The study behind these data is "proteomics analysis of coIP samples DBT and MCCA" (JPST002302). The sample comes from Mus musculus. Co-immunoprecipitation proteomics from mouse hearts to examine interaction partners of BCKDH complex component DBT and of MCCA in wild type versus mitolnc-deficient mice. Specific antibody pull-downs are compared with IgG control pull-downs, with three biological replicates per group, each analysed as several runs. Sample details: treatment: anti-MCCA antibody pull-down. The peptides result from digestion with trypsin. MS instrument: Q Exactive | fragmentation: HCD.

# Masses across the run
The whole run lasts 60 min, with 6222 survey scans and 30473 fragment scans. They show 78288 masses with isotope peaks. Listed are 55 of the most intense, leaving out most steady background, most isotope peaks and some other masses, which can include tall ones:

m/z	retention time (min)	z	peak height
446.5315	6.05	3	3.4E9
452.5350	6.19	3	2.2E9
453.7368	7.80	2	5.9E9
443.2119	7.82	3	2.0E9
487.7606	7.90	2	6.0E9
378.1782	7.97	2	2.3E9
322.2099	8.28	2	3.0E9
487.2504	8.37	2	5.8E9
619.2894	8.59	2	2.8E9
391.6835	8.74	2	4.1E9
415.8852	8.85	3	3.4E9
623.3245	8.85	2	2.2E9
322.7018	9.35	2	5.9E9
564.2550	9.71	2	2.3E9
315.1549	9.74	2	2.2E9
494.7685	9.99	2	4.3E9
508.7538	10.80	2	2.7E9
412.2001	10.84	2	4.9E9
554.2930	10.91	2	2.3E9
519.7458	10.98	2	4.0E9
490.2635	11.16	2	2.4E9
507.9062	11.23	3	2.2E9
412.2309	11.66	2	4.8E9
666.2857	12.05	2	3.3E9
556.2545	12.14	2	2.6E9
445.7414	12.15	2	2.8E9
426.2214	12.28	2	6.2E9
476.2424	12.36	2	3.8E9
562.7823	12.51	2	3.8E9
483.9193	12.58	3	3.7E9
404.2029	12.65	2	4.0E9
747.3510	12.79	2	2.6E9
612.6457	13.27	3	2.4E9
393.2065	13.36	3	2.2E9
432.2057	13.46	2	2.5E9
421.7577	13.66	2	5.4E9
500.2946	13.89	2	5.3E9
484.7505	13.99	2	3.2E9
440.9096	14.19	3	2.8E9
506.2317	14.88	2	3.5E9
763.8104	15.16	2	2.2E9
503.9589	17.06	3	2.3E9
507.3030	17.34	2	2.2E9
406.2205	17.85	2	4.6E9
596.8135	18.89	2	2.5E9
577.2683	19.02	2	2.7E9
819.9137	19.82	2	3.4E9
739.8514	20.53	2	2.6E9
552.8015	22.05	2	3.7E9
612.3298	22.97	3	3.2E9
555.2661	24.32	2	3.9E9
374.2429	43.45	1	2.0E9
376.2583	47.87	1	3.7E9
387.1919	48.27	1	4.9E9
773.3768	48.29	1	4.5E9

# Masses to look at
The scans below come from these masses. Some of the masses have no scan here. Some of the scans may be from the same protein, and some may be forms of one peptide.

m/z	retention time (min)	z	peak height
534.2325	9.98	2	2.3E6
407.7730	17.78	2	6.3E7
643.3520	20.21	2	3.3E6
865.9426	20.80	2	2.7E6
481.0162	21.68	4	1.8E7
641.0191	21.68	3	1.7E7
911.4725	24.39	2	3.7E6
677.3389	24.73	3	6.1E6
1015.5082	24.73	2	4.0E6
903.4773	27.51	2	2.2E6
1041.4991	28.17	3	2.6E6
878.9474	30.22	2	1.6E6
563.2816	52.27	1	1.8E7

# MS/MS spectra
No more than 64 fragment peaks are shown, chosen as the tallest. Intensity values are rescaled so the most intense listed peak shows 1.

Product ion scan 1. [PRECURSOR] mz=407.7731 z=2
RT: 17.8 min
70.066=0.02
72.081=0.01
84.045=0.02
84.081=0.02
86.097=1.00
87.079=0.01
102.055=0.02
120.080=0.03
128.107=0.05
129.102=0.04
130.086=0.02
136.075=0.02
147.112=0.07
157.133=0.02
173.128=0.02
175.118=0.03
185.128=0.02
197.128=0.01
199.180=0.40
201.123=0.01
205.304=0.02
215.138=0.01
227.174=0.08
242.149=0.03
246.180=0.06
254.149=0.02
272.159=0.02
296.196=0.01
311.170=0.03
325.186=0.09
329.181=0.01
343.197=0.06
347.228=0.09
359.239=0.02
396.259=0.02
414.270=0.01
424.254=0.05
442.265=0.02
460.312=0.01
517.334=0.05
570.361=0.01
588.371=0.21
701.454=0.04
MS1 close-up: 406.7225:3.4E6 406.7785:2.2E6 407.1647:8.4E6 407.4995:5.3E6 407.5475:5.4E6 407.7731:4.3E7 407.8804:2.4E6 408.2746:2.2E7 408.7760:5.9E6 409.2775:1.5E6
Fragment annotation:
- 147.112: y1
- 246.180: y2
- 347.228: y3
- 460.312: y4
- 517.334: y5
- 588.371: y6
- 701.454: y7
- 227.174: b2
- 129.102: y1-H2O
- 130.086: y1-NH3
- 570.361: y6-H2O
- 199.180: a2
- 157.133: internal-LA-CO
- 173.128: internal-TV-CO
- 185.128: internal-LA
- 197.128: internal-IT-H2O
- 201.123: internal-TV
- 215.138: internal-IT
- 242.149: internal-LAG
- 254.149: internal-GIT-H2O
- 272.159: internal-GIT
- 343.197: internal-AGIT
- 72.081: imm V
- 84.081: imm K-NH3
- 86.097: imm L/I
Best hit: LLAGITVK
Conf.: 0.99
Competing matches: none
Source protein: Titin (Ttn, A2ASS6)

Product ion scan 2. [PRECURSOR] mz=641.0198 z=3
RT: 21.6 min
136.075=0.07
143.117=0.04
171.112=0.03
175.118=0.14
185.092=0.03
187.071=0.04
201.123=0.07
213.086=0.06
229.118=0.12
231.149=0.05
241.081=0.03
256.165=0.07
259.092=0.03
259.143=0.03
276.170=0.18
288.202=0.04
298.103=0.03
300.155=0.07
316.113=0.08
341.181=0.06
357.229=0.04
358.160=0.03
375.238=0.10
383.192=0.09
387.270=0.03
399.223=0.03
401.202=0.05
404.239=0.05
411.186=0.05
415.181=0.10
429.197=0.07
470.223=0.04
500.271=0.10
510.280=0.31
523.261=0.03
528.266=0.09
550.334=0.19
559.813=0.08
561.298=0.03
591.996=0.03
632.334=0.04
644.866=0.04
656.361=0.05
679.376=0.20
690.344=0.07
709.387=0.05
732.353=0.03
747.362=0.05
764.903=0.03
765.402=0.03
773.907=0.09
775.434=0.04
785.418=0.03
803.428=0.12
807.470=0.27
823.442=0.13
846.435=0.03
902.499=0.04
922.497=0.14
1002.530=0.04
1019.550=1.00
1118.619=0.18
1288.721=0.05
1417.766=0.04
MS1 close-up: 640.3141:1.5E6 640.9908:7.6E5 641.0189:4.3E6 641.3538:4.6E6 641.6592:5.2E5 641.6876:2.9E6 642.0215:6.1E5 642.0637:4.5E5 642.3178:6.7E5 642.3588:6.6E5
Fragment annotation:
- 175.118: y1
- 288.202: y2
- 387.270: y3
- 550.334: y4
- 679.376: y5
- 807.470: y6
- 404.239: y6^2
- 922.497: y7
- 1019.550: y8
- 510.280: y8^2
- 1118.619: y9
- 559.813: y9^2
- 1288.721: y11
- 644.866: y11^2
- 1417.766: y12
- 709.387: y12^2
- 773.907: y13^2
- 823.442: y14^2
- 591.996: y15^3
- 276.170: b2
- 375.238: b3
- 690.344: b6
- 803.428: b7
- 902.499: b8
- 1002.530: y8-NH3
- 764.903: y13-H2O^2
- 259.143: b2-NH3
- 357.229: b3-H2O
- 785.418: b7-H2O
- 775.434: a7
- 143.117: internal-GI-CO
- 171.112: internal-GI
- 185.092: internal-PD-CO
- 187.071: internal-EG
- 201.123: internal-VE-CO
- 213.086: internal-PD
- 229.118: internal-VE
- 241.081: internal-EE-H2O
- 259.092: internal-EE
- 298.103: internal-EEG-H2O
- 300.155: internal-EGI
- 316.113: internal-EEG
- 341.181: internal-PDK
- 358.160: internal-VEE
- 399.223: internal-EGIV
- 415.181: internal-VEEG
- 429.197: internal-EEGI
- 470.223: internal-PDKE
- 732.353: internal-PDKEYV
- 136.075: imm Y
- 765.402: y13-H2O^2 13C
Best hit: FKVEEGIVPDKEYVLR
Conf.: 0.99
Competing matches: none
Source protein: Titin (Ttn, A2ASS6)

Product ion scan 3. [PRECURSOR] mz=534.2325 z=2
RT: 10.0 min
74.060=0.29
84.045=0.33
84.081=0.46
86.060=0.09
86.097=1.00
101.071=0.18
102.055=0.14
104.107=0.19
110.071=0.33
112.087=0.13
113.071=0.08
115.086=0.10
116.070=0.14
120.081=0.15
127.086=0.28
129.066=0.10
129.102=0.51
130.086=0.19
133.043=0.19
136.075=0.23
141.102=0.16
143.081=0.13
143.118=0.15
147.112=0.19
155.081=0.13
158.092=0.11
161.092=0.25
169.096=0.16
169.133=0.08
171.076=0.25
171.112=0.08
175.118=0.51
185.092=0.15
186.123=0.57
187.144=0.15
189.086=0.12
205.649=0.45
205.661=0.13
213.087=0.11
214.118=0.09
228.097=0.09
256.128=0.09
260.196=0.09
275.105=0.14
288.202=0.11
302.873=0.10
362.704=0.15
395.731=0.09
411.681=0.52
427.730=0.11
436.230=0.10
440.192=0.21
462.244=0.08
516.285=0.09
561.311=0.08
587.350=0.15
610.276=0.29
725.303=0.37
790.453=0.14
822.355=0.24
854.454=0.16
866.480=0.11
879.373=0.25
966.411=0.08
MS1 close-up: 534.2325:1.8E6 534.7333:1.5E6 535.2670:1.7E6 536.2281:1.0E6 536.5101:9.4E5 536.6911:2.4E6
Fragment annotation:
- 175.118: y1
- 436.230: y3
- 610.276: y4
- 725.303: y5
- 822.355: y6
- 411.681: y6^2
- 879.373: y7
- 440.192: y7^2
- 966.411: y8
- 189.086: b2
- 158.092: y1-NH3
- 171.076: b2-H2O
- 228.097: b3-H2O
- 74.060: a1
- 161.092: a2
- 112.087: imm R-NH3
- 120.081: imm F
Best hit: TSGPDC(pam)NFR
Conf.: 0.90
Competing matches: none
Source protein: Titin (Ttn, A2ASS6)

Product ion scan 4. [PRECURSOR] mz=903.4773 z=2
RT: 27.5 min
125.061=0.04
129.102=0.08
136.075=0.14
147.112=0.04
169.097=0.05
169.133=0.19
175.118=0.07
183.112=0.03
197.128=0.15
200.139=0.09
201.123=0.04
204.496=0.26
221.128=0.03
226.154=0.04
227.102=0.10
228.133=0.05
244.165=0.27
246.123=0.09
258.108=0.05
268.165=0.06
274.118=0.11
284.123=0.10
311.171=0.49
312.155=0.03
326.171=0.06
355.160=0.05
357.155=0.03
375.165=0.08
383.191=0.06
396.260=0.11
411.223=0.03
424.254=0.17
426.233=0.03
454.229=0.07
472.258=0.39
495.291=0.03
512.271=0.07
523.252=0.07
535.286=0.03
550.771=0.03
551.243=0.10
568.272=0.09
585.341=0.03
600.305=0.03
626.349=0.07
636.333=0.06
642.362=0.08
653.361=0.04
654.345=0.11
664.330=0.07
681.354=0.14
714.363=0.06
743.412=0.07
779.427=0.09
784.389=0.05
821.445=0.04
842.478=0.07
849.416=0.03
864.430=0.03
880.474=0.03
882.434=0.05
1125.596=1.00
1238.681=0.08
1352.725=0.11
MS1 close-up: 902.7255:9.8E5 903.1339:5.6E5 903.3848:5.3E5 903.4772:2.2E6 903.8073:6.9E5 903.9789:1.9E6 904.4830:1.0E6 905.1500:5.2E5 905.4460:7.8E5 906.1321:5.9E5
Fragment annotation:
- 147.112: y1
- 244.165: y2
- 472.258: y4
- 585.341: y5
- 642.362: y6
- 743.412: y7
- 842.478: y8
- 1125.596: y11
- 1238.681: y12
- 1352.725: y13
- 258.108: b3
- 355.160: b4
- 454.229: b5
- 568.272: b6
- 681.354: b7
- 129.102: y1-H2O
- 226.154: y2-H2O
- 551.243: b6-NH3
- 664.330: b7-NH3
- 426.233: a5
- 653.361: a7
- 169.097: internal-PA
- 169.133: internal-PV-CO
- 183.112: internal-VT-H2O
- 197.128: internal-PV
- 200.139: internal-NI-CO
- 201.123: internal-VT
- 227.102: internal-EP
- 228.133: internal-NI
- 268.165: internal-GLP
- 284.123: internal-GEP
- 311.171: internal-PVN
- 326.171: internal-EPV
- 383.191: internal-GEPV
- 424.254: internal-PVNI
Best hit: AGEPVNIPADVTGLPMPK
Conf.: 0.99
Competing matches: none
Source protein: Titin (Ttn, A2ASS6)

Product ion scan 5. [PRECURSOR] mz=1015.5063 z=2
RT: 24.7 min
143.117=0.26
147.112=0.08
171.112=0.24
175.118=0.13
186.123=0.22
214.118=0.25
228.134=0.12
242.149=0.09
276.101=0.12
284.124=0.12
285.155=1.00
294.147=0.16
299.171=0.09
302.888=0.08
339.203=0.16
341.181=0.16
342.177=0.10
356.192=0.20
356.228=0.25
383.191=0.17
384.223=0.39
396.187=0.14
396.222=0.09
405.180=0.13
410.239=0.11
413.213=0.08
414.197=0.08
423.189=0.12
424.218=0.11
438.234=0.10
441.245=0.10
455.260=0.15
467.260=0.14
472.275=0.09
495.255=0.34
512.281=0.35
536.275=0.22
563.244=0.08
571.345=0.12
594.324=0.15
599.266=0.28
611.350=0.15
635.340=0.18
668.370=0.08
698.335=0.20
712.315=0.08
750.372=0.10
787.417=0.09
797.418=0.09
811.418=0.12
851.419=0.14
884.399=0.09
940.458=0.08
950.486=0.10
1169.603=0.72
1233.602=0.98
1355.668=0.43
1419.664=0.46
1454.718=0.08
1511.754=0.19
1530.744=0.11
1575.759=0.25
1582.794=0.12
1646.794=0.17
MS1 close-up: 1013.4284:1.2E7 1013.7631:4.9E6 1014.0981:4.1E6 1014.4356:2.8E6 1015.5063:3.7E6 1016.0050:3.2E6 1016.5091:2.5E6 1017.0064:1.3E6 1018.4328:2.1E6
Fragment annotation:
- 147.112: y1
- 294.147: y2
- 423.189: y3
- 536.275: y4
- 635.340: y5
- 750.372: y6
- 851.419: y7
- 950.486: y8
- 1233.602: y11
- 1419.664: y13
- 1575.759: y15
- 1646.794: y16
- 171.112: b2
- 285.155: b3
- 384.223: b4
- 455.260: b5
- 512.281: b6
- 611.350: b7
- 668.370: b8
- 797.418: b9
- 405.180: y3-H2O
- 472.275: y4-CH4SO
- 571.345: y5-CH4SO
- 787.417: y7-CH4SO
- 1169.603: y11-CH4SO
- 1355.668: y13-CH4SO
- 1511.754: y15-CH4SO
- 1582.794: y16-CH4SO
- 438.234: b5-NH3
- 495.255: b6-NH3
- 594.324: b7-NH3
- 143.117: a2
- 356.228: a4
- 186.123: internal-VN-CO
- 214.118: internal-VN
- 228.134: internal-VAG
- 284.124: internal-GEP
- 342.177: internal-NVAG
- 383.191: internal-VGEP
- 599.266: internal-PGEVTD
Best hit: AVNVAGVGEPGEVTDVIEM(ox)K
Conf.: 0.99
Competing matches: none
Source protein: Titin (Ttn, A2ASS6)

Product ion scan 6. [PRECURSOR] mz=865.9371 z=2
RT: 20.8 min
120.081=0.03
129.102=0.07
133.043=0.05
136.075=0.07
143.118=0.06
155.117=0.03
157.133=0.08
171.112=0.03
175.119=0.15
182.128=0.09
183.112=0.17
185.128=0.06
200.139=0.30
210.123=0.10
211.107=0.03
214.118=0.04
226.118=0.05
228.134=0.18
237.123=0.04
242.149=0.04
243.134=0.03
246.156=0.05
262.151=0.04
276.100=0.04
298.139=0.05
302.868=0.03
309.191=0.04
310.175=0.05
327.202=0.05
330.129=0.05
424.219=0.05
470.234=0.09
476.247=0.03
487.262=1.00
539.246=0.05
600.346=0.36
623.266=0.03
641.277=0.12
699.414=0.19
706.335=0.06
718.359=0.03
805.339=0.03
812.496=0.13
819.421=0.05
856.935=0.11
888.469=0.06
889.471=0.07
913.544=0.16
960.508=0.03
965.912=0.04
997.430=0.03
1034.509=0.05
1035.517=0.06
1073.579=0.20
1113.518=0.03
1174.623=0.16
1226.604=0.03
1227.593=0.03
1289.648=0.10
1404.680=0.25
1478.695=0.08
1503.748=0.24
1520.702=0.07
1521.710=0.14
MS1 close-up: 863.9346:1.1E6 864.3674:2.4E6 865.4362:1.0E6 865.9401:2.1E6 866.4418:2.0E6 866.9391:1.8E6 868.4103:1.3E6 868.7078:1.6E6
Fragment annotation:
- 175.119: y1
- 262.151: y2
- 487.262: y4
- 600.346: y5
- 699.414: y6
- 812.496: y7
- 913.544: y8
- 1073.579: y9
- 1174.623: y10
- 1289.648: y11
- 1404.680: y12
- 1503.748: y13
- 228.134: b2
- 327.202: b3
- 470.234: y4-NH3
- 210.123: b2-H2O
- 211.107: b2-NH3
- 309.191: b3-H2O
- 310.175: b3-NH3
- 424.219: b4-H2O
- 539.246: b5-H2O
- 641.277: b6-NH3
- 1113.518: b10-H2O
- 1226.604: b11-H2O
- 1227.593: b11-NH3
- 200.139: a2
- 856.935: p-H2O^2
- 226.118: internal-PQ
- 330.129: internal-VDD
- 133.043: imm C(cam)
Best hit: QVVDDTC(cam)TLVIPQSR
Conf.: 0.99
Competing matches: none
Source protein: Titin (Ttn, A2ASS6)

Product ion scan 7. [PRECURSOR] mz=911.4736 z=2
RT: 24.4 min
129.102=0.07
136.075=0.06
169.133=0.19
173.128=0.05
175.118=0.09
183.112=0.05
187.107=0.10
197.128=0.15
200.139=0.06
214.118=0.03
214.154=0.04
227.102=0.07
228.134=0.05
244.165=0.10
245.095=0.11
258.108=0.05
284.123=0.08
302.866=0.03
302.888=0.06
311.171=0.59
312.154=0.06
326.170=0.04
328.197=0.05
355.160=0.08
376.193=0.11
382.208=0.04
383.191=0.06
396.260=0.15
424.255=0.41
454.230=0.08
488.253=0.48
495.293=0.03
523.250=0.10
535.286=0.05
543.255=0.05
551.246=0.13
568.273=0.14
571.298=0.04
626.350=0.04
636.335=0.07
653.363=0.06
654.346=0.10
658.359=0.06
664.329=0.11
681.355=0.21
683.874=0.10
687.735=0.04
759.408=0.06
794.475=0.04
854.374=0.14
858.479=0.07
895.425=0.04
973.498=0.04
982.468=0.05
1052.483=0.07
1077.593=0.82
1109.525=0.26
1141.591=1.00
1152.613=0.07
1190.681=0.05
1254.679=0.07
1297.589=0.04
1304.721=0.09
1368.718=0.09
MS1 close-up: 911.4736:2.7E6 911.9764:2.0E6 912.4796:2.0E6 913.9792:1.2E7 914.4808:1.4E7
Against scan 4, the neutral mass is about 15.99 Da heavier. Recurring here: scan 4's b3, b4, b5, b6, b7 and y2. Shifted by that mass: that scan's y4 to 488.253, y6 to 658.359, y7 to 759.408, y8 to 858.479, y11 to 1141.591.
Fragment annotation:
- 244.165: y2
- 488.253: y4
- 658.359: y6
- 759.408: y7
- 858.479: y8
- 973.498: y9
- 1141.591: y11
- 571.298: y11^2
- 1254.679: y12
- 1368.718: y13
- 258.108: b3
- 355.160: b4
- 454.230: b5
- 568.273: b6
- 681.355: b7
- 129.102: y1-H2O
- 424.255: y4-CH4SO
- 794.475: y8-CH4SO
- 1077.593: y11-CH4SO
- 1190.681: y12-CH4SO
- 1304.721: y13-CH4SO
- 551.246: b6-NH3
- 664.329: b7-NH3
- 653.363: a7
- 284.123: internal-GEP
- 311.171: internal-PVN
- 326.170: internal-EPV
- 383.191: internal-GEPV
Best hit: AGEPVNIPADVTGLPM(ox)PK
Conf.: 0.99
Competing matches: none
Source protein: Titin (Ttn, A2ASS6)

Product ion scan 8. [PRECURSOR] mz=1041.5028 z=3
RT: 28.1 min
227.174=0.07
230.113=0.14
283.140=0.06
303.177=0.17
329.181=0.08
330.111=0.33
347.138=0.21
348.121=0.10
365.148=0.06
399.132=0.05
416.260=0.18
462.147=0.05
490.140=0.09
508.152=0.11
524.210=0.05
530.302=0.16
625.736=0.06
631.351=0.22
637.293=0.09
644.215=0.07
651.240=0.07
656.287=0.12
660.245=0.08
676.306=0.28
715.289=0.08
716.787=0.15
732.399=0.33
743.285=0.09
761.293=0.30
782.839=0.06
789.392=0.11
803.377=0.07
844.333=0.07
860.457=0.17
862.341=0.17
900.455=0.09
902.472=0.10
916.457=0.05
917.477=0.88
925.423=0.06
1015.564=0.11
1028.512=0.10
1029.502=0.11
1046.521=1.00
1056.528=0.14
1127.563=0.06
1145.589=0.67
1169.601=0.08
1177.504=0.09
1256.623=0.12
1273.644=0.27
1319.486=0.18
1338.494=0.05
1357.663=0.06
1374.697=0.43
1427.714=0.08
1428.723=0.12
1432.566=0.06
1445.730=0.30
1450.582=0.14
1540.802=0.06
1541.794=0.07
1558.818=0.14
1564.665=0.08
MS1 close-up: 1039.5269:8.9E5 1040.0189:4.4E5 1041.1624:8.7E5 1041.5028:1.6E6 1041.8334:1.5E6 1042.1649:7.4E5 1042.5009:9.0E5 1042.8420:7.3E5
Fragment annotation:
- 676.306: y5
- 789.392: y6
- 902.472: y7
- 1015.564: y8
- 1357.663: y24^2
- 524.210: b5
- 637.293: b6
- 1177.504: b11
- 1028.512: y18-H2O^2
Best hit: DGVHDIPEDAQLETAENSSVIIIPE(me)C(cam)TR
Conf.: 0.35
Competing matches: none
Source protein: Titin (Ttn, A2ASS6), if the peptide is right

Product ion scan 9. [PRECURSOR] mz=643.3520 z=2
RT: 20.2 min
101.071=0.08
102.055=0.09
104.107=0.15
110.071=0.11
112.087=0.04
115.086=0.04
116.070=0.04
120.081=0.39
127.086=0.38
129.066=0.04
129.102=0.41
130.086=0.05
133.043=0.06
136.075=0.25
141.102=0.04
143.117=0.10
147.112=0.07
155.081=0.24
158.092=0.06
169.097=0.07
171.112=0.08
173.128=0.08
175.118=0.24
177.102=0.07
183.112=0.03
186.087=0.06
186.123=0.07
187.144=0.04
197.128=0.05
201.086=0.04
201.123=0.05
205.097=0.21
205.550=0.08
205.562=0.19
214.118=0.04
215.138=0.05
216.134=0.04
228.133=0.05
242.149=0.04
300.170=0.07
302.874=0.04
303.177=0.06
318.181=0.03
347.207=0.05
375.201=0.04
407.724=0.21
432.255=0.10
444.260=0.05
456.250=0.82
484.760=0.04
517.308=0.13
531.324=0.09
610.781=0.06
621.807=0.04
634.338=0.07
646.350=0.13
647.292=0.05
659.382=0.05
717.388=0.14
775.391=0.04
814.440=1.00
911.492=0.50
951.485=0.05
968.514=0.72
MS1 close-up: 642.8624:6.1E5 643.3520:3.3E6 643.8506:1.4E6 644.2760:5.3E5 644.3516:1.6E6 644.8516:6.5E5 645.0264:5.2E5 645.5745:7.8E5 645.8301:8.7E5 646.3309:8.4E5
Fragment annotation:
- 175.118: y1
- 303.177: y2
- 517.308: y4
- 646.350: y5
- 717.388: y6
- 814.440: y7
- 407.724: y7^2
- 911.492: y8
- 456.250: y8^2
- 968.514: y9
- 484.760: y9^2
- 205.097: b2
- 318.181: b3
- 375.201: b4
- 158.092: y1-NH3
- 951.485: y9-NH3
- 300.170: b3-H2O
- 177.102: a2
- 347.207: a4
- 634.338: p-H2O^2
- 127.086: internal-GP-CO
- 141.102: internal-PA-CO
- 143.117: internal-GI-CO
- 155.081: internal-GP
- 169.097: internal-PA
- 171.112: internal-GI
- 187.144: internal-TI-CO
- 197.128: internal-TI-H2O
- 201.086: internal-AE
- 215.138: internal-TI
- 228.133: internal-GIG
- 242.149: internal-IQ
- 101.071: imm Q
- 102.055: imm E
- 112.087: imm R-NH3
- 120.081: imm F
Best hit: FGIGPPAETIQR
Conf.: 0.90
Competing matches: none
Source protein: Titin (Ttn, A2ASS6)

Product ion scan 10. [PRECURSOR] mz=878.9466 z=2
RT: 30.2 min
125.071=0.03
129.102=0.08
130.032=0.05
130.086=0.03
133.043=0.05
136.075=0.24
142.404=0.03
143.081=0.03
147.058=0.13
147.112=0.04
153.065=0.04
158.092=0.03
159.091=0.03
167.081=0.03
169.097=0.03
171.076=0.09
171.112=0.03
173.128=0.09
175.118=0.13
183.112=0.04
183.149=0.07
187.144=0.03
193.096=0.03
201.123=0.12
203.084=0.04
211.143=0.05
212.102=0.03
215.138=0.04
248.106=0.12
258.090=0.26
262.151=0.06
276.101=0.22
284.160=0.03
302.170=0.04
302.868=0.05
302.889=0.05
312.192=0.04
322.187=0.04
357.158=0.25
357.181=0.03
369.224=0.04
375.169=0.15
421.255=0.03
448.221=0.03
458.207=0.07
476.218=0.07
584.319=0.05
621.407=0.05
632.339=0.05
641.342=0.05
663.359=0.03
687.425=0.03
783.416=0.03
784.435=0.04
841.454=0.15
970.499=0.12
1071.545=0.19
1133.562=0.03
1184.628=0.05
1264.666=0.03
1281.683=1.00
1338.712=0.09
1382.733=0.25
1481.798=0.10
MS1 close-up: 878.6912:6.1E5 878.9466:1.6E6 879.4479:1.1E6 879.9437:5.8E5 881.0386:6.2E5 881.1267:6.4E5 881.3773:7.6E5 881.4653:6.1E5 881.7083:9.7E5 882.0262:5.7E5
Fragment annotation:
- 175.118: y1
- 322.187: y2
- 421.255: y3
- 584.319: y4
- 784.435: y6
- 841.454: y7
- 970.499: y8
- 1071.545: y9
- 1184.628: y10
- 1281.683: y11
- 641.342: y11^2
- 1382.733: y12
- 1481.798: y13
- 276.101: b2
- 375.169: b3
- 476.218: b4
- 158.092: y1-NH3
- 1264.666: y11-NH3
- 632.339: y11-H2O^2
- 783.416: y14-NH3^2
- 258.090: b2-H2O
- 357.158: b3-H2O
- 458.207: b4-H2O
- 147.058: a1
- 248.106: a2
- 448.221: a4
- 173.128: internal-TV-CO
- 183.112: internal-TV-H2O
- 183.149: internal-PL-CO
- 187.144: internal-LT-CO
- 201.123: internal-TV
- 211.143: internal-PL
- 215.138: internal-LT
- 284.160: internal-TVT-H2O
- 302.170: internal-TVT
- 312.192: internal-TPL
- 136.075: imm Y
Best hit: C(pam)TVTPLTEGSLYVFR
Conf.: 0.75
Competing matches: none
Source protein: Titin (Ttn, A2ASS6), if the peptide is right

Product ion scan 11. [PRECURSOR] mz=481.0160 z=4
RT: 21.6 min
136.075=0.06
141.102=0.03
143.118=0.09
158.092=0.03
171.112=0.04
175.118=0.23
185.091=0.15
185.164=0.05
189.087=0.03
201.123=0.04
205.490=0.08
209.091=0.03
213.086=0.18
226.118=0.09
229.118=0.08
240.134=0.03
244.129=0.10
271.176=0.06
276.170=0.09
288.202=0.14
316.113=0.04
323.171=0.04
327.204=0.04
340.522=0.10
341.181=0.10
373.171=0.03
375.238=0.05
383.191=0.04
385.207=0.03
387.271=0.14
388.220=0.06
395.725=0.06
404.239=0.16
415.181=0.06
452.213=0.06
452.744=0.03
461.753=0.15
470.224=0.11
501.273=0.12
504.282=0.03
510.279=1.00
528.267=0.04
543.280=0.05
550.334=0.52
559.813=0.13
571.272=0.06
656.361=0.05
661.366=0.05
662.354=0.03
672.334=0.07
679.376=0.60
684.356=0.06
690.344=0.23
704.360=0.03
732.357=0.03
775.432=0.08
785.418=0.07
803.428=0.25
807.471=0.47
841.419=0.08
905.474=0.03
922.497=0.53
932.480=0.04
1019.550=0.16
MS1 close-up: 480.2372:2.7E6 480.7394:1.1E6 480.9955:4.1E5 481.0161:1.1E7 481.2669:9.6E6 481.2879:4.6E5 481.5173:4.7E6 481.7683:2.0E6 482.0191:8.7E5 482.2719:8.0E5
The same neutral mass as scan 2, in a different charge state and at about the same time. Shared peaks include that scan's y4, y5, y6, y6^2, y7, y8, y8^2 and y9^2.
Fragment annotation:
- 175.118: y1
- 288.202: y2
- 387.271: y3
- 550.334: y4
- 679.376: y5
- 807.471: y6
- 404.239: y6^2
- 922.497: y7
- 461.753: y7^2
- 1019.550: y8
- 510.279: y8^2
- 340.522: y8^3
- 559.813: y9^2
- 276.170: b2
- 375.238: b3
- 504.282: b4
- 690.344: b6
- 803.428: b7
- 158.092: y1-NH3
- 271.176: y2-NH3
- 661.366: y5-H2O
- 662.354: y5-NH3
- 395.725: y6-NH3^2
- 905.474: y7-NH3
- 452.744: y7-H2O^2
- 501.273: y8-H2O^2
- 244.129: b4-NH3^2
- 672.334: b6-H2O
- 785.418: b7-H2O
- 775.432: a7
- 143.118: internal-GI-CO
- 171.112: internal-GI
- 185.091: internal-PD-CO
- 201.123: internal-VE-CO
- 213.086: internal-PD
- 229.118: internal-VE
- 316.113: internal-EEG
- 341.181: internal-PDK
- 373.171: internal-DKE
- 415.181: internal-VEEG
- 470.224: internal-PDKE
- 732.357: internal-PDKEYV
- 136.075: imm Y
Best hit: FKVEEGIVPDKEYVLR
Conf.: 0.99
Competing matches: none
Source protein: Titin (Ttn, A2ASS6)

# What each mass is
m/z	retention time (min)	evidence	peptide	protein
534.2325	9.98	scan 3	TSGPDC(pam)NFR	Ttn
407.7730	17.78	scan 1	LLAGITVK	Ttn
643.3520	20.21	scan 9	FGIGPPAETIQR	Ttn
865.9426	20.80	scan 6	QVVDDTC(cam)TLVIPQSR	Ttn
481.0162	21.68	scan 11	FKVEEGIVPDKEYVLR	Ttn
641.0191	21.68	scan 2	FKVEEGIVPDKEYVLR	Ttn
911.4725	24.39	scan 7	AGEPVNIPADVTGLPM(ox)PK	Ttn
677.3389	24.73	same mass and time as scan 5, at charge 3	AVNVAGVGEPGEVTDVIEM(ox)K	Ttn
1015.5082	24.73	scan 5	AVNVAGVGEPGEVTDVIEM(ox)K	Ttn
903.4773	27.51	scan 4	AGEPVNIPADVTGLPMPK	Ttn
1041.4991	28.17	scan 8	DGVHDIPEDAQLETAENSSVIIIPE(me)C(cam)TR (only a guess)	Ttn, if the peptide is right
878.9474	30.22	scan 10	C(pam)TVTPLTEGSLYVFR (uncertain)	Ttn, if the peptide is right
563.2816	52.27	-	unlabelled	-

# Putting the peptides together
- Scans 1, 2, 3, 4, 5, 6, 7, 9 and 11: 7 peptides of Titin (Ttn, A2ASS6). These scans cover residues 15485-15492, 16025-16033, 16133-16148, 17201-17218, 17780-17791, 17962-17976 and 18286-18305 of its 35213 residues. Scans 8 and 10 may belong here too.